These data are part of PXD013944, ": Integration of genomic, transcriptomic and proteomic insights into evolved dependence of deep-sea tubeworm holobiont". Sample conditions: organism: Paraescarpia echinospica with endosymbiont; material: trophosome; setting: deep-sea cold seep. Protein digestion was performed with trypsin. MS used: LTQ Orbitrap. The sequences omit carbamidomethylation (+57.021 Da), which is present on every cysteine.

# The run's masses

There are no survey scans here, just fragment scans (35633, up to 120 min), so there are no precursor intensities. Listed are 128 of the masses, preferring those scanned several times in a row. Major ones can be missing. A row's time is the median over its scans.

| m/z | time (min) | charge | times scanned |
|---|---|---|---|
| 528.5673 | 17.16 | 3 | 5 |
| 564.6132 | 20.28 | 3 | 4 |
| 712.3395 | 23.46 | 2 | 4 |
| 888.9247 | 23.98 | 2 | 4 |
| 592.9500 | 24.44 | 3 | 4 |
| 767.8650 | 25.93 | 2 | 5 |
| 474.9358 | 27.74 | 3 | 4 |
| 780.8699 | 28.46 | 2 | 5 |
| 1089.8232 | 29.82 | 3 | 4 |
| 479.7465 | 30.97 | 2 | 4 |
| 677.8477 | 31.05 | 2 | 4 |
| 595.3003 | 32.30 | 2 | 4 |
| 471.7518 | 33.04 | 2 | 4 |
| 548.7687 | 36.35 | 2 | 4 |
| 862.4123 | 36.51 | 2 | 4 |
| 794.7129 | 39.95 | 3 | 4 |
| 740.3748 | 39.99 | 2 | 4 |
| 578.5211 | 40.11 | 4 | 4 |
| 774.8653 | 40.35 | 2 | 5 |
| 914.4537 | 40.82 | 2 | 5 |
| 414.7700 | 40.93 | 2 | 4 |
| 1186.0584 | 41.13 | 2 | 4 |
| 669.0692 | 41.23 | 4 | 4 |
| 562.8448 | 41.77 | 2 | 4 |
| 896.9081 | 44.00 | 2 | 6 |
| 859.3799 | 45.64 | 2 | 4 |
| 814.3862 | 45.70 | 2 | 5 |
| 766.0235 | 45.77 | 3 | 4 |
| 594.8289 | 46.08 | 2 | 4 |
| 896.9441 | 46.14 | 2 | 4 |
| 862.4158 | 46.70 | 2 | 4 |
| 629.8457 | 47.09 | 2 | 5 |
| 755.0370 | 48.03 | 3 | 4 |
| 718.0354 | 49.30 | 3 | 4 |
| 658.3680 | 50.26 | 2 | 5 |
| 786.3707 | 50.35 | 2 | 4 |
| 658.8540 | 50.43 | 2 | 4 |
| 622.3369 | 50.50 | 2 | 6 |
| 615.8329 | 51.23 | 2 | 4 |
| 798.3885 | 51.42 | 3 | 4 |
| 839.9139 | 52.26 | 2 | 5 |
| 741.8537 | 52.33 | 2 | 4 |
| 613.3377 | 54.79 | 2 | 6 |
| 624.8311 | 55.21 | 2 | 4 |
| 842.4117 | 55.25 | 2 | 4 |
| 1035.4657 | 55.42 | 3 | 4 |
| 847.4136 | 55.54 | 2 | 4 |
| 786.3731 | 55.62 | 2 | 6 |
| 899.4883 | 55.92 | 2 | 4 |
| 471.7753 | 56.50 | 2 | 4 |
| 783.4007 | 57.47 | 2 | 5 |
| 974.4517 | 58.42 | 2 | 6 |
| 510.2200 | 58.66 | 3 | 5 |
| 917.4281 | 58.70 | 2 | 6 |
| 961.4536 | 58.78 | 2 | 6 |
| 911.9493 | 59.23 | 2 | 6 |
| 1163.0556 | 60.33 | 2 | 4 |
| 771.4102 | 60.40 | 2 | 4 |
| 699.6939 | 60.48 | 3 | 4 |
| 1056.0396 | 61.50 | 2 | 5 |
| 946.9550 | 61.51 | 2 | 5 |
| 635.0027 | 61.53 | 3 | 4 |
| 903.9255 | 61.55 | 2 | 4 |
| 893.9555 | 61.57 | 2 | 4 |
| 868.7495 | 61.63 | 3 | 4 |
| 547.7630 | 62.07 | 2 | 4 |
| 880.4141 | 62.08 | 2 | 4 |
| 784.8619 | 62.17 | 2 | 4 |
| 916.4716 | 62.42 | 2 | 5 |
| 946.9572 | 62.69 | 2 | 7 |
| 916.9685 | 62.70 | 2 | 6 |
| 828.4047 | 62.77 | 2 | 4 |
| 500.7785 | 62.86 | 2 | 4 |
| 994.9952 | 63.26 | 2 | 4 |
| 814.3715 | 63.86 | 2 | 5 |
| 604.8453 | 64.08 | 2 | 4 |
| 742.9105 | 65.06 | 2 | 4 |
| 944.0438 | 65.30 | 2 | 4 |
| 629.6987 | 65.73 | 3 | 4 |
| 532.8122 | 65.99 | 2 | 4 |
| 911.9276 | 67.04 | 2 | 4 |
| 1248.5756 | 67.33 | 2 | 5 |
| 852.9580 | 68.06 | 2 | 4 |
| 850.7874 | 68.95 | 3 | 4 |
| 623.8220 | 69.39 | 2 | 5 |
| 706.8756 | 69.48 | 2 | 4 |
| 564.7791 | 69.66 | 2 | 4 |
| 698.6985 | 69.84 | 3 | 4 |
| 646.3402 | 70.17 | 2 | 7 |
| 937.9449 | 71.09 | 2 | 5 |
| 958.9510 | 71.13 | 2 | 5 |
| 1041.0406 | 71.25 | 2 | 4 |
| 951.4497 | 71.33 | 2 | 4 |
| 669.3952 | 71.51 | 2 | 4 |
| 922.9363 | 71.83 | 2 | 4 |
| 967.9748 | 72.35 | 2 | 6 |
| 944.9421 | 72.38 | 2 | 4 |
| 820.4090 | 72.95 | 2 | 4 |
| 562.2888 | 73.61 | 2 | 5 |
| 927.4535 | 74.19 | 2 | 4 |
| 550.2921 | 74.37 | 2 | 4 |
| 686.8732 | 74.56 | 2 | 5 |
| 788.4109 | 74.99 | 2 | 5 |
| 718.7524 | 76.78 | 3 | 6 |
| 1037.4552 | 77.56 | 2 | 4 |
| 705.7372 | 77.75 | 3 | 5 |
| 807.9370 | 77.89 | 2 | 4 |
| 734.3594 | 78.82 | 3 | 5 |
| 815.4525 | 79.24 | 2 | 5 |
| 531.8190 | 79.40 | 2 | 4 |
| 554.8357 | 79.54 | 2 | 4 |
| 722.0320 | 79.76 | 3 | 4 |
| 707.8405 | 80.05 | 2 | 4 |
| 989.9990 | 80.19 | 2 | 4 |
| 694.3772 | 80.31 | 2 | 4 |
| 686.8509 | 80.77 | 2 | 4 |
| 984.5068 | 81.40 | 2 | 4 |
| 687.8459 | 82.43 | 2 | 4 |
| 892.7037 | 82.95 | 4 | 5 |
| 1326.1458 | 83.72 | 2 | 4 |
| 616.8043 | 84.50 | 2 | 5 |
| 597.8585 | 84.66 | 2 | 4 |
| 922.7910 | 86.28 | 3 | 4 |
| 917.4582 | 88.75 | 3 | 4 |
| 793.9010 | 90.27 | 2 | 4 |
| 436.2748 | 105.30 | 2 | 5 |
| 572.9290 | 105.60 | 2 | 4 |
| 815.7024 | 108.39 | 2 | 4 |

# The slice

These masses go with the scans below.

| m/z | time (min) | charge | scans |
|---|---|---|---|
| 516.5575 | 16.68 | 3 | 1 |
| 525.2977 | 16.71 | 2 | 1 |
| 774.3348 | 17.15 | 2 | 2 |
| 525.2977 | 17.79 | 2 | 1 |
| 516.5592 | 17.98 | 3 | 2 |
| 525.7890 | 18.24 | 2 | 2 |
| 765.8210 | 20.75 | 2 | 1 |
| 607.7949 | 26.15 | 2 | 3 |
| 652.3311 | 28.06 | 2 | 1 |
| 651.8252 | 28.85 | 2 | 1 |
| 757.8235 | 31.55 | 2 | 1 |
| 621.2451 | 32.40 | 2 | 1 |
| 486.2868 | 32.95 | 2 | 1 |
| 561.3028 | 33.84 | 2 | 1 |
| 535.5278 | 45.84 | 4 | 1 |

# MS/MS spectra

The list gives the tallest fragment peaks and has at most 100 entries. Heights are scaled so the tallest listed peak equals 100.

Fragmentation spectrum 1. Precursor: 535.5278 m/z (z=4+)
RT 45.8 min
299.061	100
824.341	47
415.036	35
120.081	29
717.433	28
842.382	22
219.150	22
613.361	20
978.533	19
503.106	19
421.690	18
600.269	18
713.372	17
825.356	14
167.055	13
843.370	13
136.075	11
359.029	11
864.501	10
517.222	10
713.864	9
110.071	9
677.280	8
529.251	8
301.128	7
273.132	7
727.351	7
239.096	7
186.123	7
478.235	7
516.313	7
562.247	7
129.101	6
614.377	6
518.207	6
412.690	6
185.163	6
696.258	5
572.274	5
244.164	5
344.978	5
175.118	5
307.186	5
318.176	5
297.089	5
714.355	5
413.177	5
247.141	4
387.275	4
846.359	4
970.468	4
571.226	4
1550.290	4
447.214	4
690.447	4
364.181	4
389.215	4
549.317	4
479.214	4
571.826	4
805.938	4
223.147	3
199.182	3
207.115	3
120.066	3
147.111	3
Peak identities: 175.118 (y(1)), 387.275 (y(3)), 516.313 (y(4)), 613.361 (y(5)), 307.186 (y(5)++), 301.128 (b(2)), 529.251 (b(4)), 600.269 (b(5)), 713.372 (b(6)), 273.132 (a(2)), 110.071 (imm. H), 120.081 (imm. F), 136.075 (imm. Y)
Suggested sequence: HYLDAIGGGHFDNKPELVR at M+1
Certainty: 0.85
Competing matches: other (0.15)

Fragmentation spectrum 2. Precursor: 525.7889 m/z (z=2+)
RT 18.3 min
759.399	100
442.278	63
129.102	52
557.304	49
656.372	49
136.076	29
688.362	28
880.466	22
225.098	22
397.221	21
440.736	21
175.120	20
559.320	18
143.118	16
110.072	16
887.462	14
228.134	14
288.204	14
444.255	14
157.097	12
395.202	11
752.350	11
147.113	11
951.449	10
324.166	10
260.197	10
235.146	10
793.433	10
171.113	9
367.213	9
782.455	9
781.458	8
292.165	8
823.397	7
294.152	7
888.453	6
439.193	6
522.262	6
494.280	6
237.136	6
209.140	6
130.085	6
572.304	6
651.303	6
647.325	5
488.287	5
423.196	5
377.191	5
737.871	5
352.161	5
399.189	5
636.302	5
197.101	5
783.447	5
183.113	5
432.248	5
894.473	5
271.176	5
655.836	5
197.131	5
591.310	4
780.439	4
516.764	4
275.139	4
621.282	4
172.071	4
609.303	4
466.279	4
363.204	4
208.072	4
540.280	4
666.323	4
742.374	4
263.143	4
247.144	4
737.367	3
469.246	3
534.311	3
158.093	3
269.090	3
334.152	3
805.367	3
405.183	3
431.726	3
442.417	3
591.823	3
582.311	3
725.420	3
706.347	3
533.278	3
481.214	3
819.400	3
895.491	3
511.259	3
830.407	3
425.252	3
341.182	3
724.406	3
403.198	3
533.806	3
Peak identities: 175.120 (y(1)), 288.204 (y(2)), 442.278 (y(4)), 557.304 (y(5)), 656.372 (y(6)), 793.433 (y(7)), 397.221 (y(7)++), 880.466 (y(8)), 440.736 (y(8)++), 171.113 (b(2)), 395.202 (b(4)), 494.280 (b(5)), 609.303 (b(6)), 666.323 (b(7)), 158.093 (y(1)-NH3), 271.176 (y(2)-NH3), 425.252 (y(4)-NH3), 540.280 (y(5)-NH3), 431.726 (y(8)-H2O++), 377.191 (b(4)-H2O), 143.118 (a(2)), 367.213 (a(4)), 466.279 (a(5)), 324.166 (internal-VSH), 352.161 (internal-HVN(deam)), 439.193 (internal-SHVN(deam)), 110.072 (imm. H)
Suggested sequence: AVSHVN(deam)GPLR
Certainty: 0.99

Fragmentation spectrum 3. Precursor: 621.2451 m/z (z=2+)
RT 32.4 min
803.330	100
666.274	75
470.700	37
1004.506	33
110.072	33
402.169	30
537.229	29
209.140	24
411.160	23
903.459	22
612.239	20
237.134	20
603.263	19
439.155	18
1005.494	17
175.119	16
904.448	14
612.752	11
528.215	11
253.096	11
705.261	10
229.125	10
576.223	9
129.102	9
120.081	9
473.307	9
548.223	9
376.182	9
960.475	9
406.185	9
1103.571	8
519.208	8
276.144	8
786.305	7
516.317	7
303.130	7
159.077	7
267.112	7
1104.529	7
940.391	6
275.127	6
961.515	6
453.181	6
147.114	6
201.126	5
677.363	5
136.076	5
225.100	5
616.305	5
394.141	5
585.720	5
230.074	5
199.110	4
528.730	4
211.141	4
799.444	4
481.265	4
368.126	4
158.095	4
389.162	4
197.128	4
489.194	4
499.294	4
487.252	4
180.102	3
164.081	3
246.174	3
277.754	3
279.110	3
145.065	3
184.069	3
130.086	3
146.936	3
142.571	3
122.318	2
Peak identities: 175.119 (y(1)), 406.185 (y(3)), 537.229 (y(4)), 666.274 (y(5)), 803.330 (y(6)), 402.169 (y(6)++), 940.391 (y(7)), 470.700 (y(7)++), 528.215 (y(8)++), 439.155 (b(4)), 576.223 (b(5)), 705.261 (b(6)), 158.095 (y(1)-NH3), 389.162 (y(3)-NH3), 786.305 (y(6)-NH3), 519.208 (y(8)-H2O++), 159.077 (a(2)), 548.223 (a(5)), 612.239 (p-H2O++), 225.100 (internal-DH-CO), 253.096 (internal-DH), 267.112 (internal-HE), 275.127 (internal-HH), 110.072 (imm. H)
Suggested sequence: ADDHHEMCAR
Certainty: 0.99

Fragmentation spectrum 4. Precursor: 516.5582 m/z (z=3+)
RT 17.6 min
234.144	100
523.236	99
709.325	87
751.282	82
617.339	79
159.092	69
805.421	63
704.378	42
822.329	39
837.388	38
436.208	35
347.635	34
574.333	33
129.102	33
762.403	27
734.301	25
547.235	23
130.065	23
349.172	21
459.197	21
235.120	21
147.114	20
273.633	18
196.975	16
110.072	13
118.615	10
Peak identities: 147.114 (y(1)), 234.144 (y(2)), 349.172 (y(3)), 436.208 (y(4)), 523.236 (y(5)), 709.325 (y(6)), 837.388 (y(8)), 129.102 (y(1)-H2O), 547.235 (b(5)-NH3), 273.633 (b(5)-H2O++), 347.635 (b(6)-NH3++), 751.282 (b(7)-NH3), 822.329 (b(8)-NH3), 235.120 (internal-PH), 110.072 (imm. H), 159.092 (imm. W)
Suggested sequence: QNPHSM(ox)GAWSSDSK
Certainty: 0.99

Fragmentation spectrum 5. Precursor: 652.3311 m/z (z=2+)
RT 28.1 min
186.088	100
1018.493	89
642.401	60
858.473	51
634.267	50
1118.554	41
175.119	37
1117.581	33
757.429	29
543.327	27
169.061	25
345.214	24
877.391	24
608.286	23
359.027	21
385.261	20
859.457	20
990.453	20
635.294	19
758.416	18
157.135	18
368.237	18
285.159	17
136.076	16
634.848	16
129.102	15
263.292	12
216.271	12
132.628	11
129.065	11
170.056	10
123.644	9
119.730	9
Peak identities: 175.119 (y(1)), 385.261 (y(3)), 543.327 (y(5)), 642.401 (y(6)), 757.429 (y(7)), 858.473 (y(8)), 1018.493 (y(9)), 1117.581 (y(10)), 186.088 (b(2)), 285.159 (b(3)), 368.237 (y(3)-NH3), 169.061 (b(2)-NH3)
Suggested sequence: GQVCTDVGTPIR at M+1
Certainty: 0.99

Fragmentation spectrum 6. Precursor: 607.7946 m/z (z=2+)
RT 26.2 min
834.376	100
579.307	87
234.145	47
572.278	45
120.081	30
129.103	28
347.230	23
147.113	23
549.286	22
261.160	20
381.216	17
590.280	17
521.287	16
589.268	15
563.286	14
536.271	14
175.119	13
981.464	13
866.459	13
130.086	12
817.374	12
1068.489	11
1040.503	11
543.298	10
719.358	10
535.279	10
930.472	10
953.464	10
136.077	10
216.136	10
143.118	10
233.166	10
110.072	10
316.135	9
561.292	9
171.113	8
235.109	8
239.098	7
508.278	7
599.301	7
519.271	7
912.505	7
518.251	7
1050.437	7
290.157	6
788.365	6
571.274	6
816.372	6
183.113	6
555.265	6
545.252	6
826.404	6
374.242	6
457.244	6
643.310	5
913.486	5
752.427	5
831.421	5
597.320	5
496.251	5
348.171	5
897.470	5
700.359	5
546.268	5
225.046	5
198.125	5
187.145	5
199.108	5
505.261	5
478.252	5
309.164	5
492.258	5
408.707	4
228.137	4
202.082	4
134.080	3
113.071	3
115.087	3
Peak identities: 147.113 (y(1)), 234.145 (y(2)), 381.216 (y(3)), 643.310 (y(5)), 457.244 (b(5)), 572.278 (b(6)), 719.358 (b(7)), 834.376 (b(8)), 1068.489 (b(10)), 129.103 (y(1)-H2O), 130.086 (y(1)-NH3), 216.136 (y(2)-H2O), 816.372 (b(8)-H2O), 120.081 (imm. F)
Suggested sequence: RATGADFDFSK
Certainty: 0.99

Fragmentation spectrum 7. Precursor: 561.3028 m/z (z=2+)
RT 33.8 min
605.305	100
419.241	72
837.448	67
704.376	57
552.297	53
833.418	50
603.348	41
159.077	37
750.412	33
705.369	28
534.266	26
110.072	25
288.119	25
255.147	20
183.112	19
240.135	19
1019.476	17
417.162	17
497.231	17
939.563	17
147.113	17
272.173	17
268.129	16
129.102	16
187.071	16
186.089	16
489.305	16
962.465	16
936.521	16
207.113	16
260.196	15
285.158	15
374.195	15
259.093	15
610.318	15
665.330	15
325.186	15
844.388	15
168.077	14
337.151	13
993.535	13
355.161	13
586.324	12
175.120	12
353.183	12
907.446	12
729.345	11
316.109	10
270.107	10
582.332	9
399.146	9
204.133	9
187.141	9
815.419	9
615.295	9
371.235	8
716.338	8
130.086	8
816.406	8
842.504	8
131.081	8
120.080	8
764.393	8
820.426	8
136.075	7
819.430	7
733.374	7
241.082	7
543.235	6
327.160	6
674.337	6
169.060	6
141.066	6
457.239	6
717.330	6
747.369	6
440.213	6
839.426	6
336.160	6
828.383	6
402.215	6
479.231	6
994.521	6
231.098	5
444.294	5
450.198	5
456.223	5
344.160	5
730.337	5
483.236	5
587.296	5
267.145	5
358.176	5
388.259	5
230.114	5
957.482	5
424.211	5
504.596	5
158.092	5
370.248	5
Peak identities: 175.120 (y(1)), 272.173 (y(2)), 419.241 (y(3)), 534.266 (y(4)), 605.305 (y(5)), 704.376 (y(6)), 833.418 (y(7)), 159.077 (b(2)), 586.324 (b(6)), 158.092 (y(1)-NH3), 255.147 (y(2)-NH3), 402.215 (y(3)-NH3), 587.296 (y(5)-H2O), 141.066 (b(2)-H2O), 131.081 (a(2)), 120.080 (imm. F)
Suggested sequence: TGKEVADFPR at M+2
Certainty: 0.90

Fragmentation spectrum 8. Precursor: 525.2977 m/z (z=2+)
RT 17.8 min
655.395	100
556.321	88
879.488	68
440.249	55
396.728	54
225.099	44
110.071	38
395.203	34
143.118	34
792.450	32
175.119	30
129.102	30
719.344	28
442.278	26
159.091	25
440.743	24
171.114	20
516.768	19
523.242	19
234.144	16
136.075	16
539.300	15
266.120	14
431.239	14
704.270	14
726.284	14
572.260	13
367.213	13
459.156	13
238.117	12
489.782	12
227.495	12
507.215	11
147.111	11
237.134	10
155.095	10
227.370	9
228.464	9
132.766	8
Against scan 2, the neutral mass is about 0.98 Da lighter. Recurring here: scan 2's b(2), b(4), y(1) and y(4). Shifted by that mass, divided by the ion's charge: scan 2's y(5) to 556.321, y(6) to 655.395, y(7) to 792.450, y(7)++ to 396.728, y(8) to 879.488.
Peak identities: 175.119 (y(1)), 442.278 (y(4)), 556.321 (y(5)), 655.395 (y(6)), 792.450 (y(7)), 396.728 (y(7)++), 879.488 (y(8)), 440.249 (y(8)++), 489.782 (y(9)++), 171.114 (b(2)), 395.203 (b(4)), 539.300 (y(5)-NH3), 431.239 (y(8)-H2O++), 143.118 (a(2)), 367.213 (a(4)), 225.099 (internal-SH), 237.134 (internal-HV), 110.071 (imm. H)
Suggested sequence: AVSHVNGPLR
Certainty: 0.99

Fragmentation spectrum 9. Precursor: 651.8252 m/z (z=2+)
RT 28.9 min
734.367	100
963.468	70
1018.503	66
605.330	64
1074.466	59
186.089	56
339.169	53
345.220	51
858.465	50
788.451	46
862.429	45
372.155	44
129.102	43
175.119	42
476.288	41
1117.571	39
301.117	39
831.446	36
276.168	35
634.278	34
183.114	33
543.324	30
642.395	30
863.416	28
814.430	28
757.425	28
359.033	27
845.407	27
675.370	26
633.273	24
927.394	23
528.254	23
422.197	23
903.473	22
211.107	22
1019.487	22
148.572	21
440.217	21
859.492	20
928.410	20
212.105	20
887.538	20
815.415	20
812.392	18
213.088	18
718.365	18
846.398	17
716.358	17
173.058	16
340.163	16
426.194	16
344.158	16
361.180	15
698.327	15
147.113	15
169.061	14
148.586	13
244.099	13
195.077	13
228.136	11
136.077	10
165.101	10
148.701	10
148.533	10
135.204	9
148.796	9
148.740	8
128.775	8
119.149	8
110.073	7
Peak identities: 175.119 (y(1)), 543.324 (y(5)), 642.395 (y(6)), 757.425 (y(7)), 858.465 (y(8)), 1018.503 (y(9)), 1117.571 (y(10)), 186.089 (b(2)), 169.061 (b(2)-NH3)
Suggested sequence: GQVCTDVGTPIR
Certainty: 0.90

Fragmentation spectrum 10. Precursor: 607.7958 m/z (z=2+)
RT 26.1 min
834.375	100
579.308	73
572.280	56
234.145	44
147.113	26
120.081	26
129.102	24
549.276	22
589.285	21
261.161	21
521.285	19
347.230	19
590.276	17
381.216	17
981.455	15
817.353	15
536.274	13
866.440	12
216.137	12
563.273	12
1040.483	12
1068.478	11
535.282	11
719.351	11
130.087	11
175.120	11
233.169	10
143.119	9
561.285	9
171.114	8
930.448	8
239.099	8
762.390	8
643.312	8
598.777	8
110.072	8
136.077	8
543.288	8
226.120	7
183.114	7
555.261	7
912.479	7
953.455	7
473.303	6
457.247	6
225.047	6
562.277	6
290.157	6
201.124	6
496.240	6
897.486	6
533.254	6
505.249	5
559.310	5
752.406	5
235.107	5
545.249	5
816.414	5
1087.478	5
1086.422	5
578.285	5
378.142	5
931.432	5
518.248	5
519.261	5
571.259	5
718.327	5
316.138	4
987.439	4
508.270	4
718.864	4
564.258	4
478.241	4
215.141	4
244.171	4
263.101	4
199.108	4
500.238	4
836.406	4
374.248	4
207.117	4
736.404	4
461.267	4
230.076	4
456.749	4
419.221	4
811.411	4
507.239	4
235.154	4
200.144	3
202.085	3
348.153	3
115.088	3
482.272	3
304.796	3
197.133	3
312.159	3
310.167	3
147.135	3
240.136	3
Same precursor as scan 6 and at about the same time. The peaks in common include scan 6's b(6), b(7), b(8), b(10), y(1), y(2), y(3) and y(5).
Peak identities: 147.113 (y(1)), 234.145 (y(2)), 381.216 (y(3)), 496.240 (y(4)), 643.312 (y(5)), 987.439 (y(9)), 457.247 (b(5)), 572.280 (b(6)), 719.351 (b(7)), 834.375 (b(8)), 981.455 (b(9)), 1068.478 (b(10)), 129.102 (y(1)-H2O), 130.087 (y(1)-NH3), 216.137 (y(2)-H2O), 1040.483 (y(10)-H2O), 555.261 (b(6)-NH3), 817.353 (b(8)-NH3), 953.455 (a(9)), 120.081 (imm. F)
Suggested sequence: RATGADFDFSK
Certainty: 0.99

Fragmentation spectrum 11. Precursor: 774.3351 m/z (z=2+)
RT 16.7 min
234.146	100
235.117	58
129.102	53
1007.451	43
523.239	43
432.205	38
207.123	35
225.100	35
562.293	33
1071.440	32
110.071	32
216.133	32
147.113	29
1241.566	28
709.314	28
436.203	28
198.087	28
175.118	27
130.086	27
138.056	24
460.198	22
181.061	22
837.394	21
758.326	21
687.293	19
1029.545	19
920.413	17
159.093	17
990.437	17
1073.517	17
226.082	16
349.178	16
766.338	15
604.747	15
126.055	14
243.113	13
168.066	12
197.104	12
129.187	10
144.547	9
Same neutral mass as scan 4, in a different charge state. Recurring here: that scan's y(1), y(2), y(3), y(4), y(5) and y(6).
Peak identities: 147.113 (y(1)), 234.146 (y(2)), 349.178 (y(3)), 436.203 (y(4)), 523.239 (y(5)), 709.314 (y(6)), 1071.440 (y(10)), 604.747 (y(11)++), 243.113 (b(2)), 129.102 (y(1)-H2O), 130.086 (y(1)-NH3), 216.133 (y(2)-H2O), 920.413 (y(9)-CH4SO), 1007.451 (y(10)-CH4SO), 225.100 (b(2)-H2O), 226.082 (b(2)-NH3), 460.198 (b(4)-NH3), 110.071 (imm. H), 159.093 (imm. W)
Suggested sequence: QNPHSM(ox)GAWSSDSK
Certainty: 0.99

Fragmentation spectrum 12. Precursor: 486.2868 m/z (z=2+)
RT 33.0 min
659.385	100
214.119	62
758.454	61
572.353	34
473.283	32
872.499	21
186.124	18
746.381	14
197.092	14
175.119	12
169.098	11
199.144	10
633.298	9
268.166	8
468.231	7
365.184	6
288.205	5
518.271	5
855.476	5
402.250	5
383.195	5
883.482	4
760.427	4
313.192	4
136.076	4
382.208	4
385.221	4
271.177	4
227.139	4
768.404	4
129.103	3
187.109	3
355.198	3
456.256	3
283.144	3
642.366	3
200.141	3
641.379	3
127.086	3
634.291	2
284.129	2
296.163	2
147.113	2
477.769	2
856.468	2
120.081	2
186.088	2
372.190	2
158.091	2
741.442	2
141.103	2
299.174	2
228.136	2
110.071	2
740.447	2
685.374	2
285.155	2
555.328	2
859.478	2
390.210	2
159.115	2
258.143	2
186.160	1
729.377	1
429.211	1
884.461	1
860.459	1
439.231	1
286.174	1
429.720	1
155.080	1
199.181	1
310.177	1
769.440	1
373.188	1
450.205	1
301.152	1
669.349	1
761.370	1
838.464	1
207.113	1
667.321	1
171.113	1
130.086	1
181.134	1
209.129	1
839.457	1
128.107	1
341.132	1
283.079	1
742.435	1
Peak identities: 175.119 (y(1)), 288.205 (y(2)), 402.250 (y(3)), 473.283 (y(4)), 572.353 (y(5)), 659.385 (y(6)), 758.454 (y(7)), 872.499 (y(8)), 214.119 (b(2)), 313.192 (b(3)), 158.091 (y(1)-NH3), 271.177 (y(2)-NH3), 385.221 (y(3)-NH3), 456.256 (y(4)-NH3), 555.328 (y(5)-NH3), 641.379 (y(6)-H2O), 642.366 (y(6)-NH3), 740.447 (y(7)-H2O), 855.476 (y(8)-NH3), 197.092 (b(2)-NH3), 296.163 (b(3)-NH3), 382.208 (b(4)-H2O), 383.195 (b(4)-NH3), 186.124 (a(2)), 477.769 (p-NH3++), 159.115 (internal-VS-CO), 169.098 (internal-VS-H2O), 171.113 (internal-VA), 186.088 (internal-AN), 187.109 (internal-VS), 200.141 (internal-NL-CO), 228.136 (internal-NL), 258.143 (internal-SVA), 283.144 (internal-NVS-H2O), 285.155 (internal-VAN), 299.174 (internal-ANL), 301.152 (internal-NVS), 372.190 (internal-SVAN)
Suggested sequence: VNVSVANLR
Certainty: 0.99

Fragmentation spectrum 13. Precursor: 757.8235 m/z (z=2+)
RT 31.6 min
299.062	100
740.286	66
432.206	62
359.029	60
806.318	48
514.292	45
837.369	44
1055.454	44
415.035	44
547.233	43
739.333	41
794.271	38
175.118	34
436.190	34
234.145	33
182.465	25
Peak identities: 234.145 (y(2)), 837.369 (y(8)), 1055.454 (y(10)), 547.233 (b(5)), 806.318 (b(8))
Suggested sequence: (pyro)-QNPHSMGAWSSDSK
Certainty: 0.90

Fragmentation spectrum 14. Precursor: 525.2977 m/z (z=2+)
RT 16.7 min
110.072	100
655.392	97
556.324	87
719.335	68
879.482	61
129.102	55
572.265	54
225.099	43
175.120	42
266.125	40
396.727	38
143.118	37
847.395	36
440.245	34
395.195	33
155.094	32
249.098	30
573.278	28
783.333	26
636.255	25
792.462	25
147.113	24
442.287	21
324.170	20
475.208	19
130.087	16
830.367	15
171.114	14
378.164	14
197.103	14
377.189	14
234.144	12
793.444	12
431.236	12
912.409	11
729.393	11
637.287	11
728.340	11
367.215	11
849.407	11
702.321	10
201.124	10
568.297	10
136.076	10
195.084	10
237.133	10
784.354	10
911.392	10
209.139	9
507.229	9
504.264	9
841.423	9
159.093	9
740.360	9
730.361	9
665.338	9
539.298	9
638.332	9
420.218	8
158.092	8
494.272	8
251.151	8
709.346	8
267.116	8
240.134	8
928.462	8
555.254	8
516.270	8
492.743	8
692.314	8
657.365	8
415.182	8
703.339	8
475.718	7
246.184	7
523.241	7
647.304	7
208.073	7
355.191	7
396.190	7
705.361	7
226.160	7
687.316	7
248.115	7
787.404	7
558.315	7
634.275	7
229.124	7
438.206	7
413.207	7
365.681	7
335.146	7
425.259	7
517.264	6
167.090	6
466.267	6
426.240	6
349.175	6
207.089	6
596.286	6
Same precursor as scan 8. Recurring here: that scan's b(2), y(1), y(5), y(6), y(7), y(7)++, y(8) and y(8)++.
Peak identities: 175.120 (y(1)), 556.324 (y(5)), 655.392 (y(6)), 792.462 (y(7)), 396.727 (y(7)++), 879.482 (y(8)), 440.245 (y(8)++), 171.114 (b(2)), 494.272 (b(5)), 665.338 (b(7)), 158.092 (y(1)-NH3), 425.259 (y(4)-NH3), 539.298 (y(5)-NH3), 431.236 (y(8)-H2O++), 240.134 (b(3)-H2O), 377.189 (b(4)-H2O), 324.170 (b(7)-H2O++), 143.118 (a(2)), 110.072 (imm. H)
Suggested sequence: AVSHVNGPLR
Certainty: 0.99

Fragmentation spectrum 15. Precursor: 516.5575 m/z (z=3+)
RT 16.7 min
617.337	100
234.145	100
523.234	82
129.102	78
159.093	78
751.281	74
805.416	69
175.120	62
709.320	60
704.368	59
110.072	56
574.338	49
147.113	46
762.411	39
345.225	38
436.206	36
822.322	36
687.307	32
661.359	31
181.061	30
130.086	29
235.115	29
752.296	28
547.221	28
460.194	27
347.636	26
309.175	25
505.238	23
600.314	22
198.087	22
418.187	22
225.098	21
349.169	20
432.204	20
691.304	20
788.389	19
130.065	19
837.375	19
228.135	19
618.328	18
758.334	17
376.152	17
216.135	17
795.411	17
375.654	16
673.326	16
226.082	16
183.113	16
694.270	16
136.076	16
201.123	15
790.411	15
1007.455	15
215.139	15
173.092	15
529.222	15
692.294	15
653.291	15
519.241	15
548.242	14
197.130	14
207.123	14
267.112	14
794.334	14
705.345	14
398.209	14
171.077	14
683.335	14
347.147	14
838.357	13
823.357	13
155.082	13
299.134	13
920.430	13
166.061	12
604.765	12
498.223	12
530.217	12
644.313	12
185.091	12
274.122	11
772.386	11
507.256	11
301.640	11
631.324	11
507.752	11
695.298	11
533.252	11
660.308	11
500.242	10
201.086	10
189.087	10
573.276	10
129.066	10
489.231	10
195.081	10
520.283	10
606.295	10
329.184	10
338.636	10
Same precursor as scan 4. The peaks in common include that scan's y(1), y(2), y(3), y(4), y(5), y(6) and y(8).
Peak identities: 147.113 (y(1)), 234.145 (y(2)), 349.169 (y(3)), 436.206 (y(4)), 523.234 (y(5)), 709.320 (y(6)), 837.375 (y(8)), 604.765 (y(11)++), 653.291 (y(12)++), 129.102 (y(1)-H2O), 130.086 (y(1)-NH3), 216.135 (y(2)-H2O), 418.187 (y(4)-H2O), 691.304 (y(6)-H2O), 692.294 (y(6)-NH3), 225.098 (b(2)-H2O), 226.082 (b(2)-NH3), 460.194 (b(4)-NH3), 547.221 (b(5)-NH3), 694.270 (b(6)-NH3), 347.147 (b(6)-H2O++), 347.636 (b(6)-NH3++), 751.281 (b(7)-NH3), 375.654 (b(7)-H2O++), 376.152 (b(7)-NH3++), 822.322 (b(8)-NH3), 110.072 (imm. H), 159.093 (imm. W)
Suggested sequence: QNPHSM(ox)GAWSSDSK
Certainty: 0.99

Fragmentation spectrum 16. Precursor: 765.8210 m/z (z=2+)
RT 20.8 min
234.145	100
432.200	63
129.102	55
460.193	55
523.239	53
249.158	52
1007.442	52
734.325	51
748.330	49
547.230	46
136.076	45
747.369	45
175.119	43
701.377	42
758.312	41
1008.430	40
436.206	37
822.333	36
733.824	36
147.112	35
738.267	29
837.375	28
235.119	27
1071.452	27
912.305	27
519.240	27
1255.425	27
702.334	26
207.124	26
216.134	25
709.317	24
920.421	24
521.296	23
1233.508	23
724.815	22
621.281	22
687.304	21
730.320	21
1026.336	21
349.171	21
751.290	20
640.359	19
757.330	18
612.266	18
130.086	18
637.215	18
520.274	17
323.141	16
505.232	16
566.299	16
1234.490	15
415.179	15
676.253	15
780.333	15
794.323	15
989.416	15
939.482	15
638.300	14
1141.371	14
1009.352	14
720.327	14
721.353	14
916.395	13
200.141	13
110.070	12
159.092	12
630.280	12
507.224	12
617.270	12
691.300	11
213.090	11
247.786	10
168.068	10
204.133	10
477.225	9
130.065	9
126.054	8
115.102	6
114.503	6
Compared with scan 13, this peptide measures about 16.00 Da heavier. The peaks in common include that scan's b(5), y(2) and y(8). Moved by the same mass: that scan's y(10) to 1071.452.
Peak identities: 147.112 (y(1)), 234.145 (y(2)), 349.171 (y(3)), 436.206 (y(4)), 523.239 (y(5)), 709.317 (y(6)), 837.375 (y(8)), 1071.452 (y(10)), 323.141 (b(3)), 460.193 (b(4)), 547.230 (b(5)), 751.290 (b(7)), 822.333 (b(8)), 129.102 (y(1)-H2O), 130.086 (y(1)-NH3), 216.134 (y(2)-H2O), 505.232 (y(5)-H2O), 691.300 (y(6)-H2O), 920.421 (y(9)-CH4SO), 1007.442 (y(10)-CH4SO), 676.253 (b(6)-H2O), 432.200 (a(4)), 794.323 (a(8)), 733.824 (p-CH4SO++), 110.070 (imm. H), 159.092 (imm. W), 734.325 (p-CH4SO++ isotope)
Suggested sequence: (pyro)-QNPHSM(ox)GAWSSDSK
Certainty: 0.99

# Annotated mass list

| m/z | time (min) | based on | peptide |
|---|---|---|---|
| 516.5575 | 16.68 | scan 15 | QNPHSM(ox)GAWSSDSK |
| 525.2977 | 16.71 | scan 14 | AVSHVNGPLR |
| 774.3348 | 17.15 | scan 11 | QNPHSM(ox)GAWSSDSK |
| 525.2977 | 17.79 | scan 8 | AVSHVNGPLR |
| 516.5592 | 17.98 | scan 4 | QNPHSM(ox)GAWSSDSK |
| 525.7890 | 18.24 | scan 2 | AVSHVN(deam)GPLR |
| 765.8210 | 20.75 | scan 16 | (pyro)-QNPHSM(ox)GAWSSDSK |
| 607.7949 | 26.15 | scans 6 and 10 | RATGADFDFSK |
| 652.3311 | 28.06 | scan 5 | GQVCTDVGTPIR at M+1 |
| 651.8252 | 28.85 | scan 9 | GQVCTDVGTPIR |
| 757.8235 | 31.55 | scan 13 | (pyro)-QNPHSMGAWSSDSK |
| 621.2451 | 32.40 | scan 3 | ADDHHEMCAR |
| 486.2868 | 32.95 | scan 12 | VNVSVANLR |
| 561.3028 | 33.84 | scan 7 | TGKEVADFPR at M+2 |
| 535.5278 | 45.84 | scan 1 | HYLDAIGGGHFDNKPELVR at M+1 |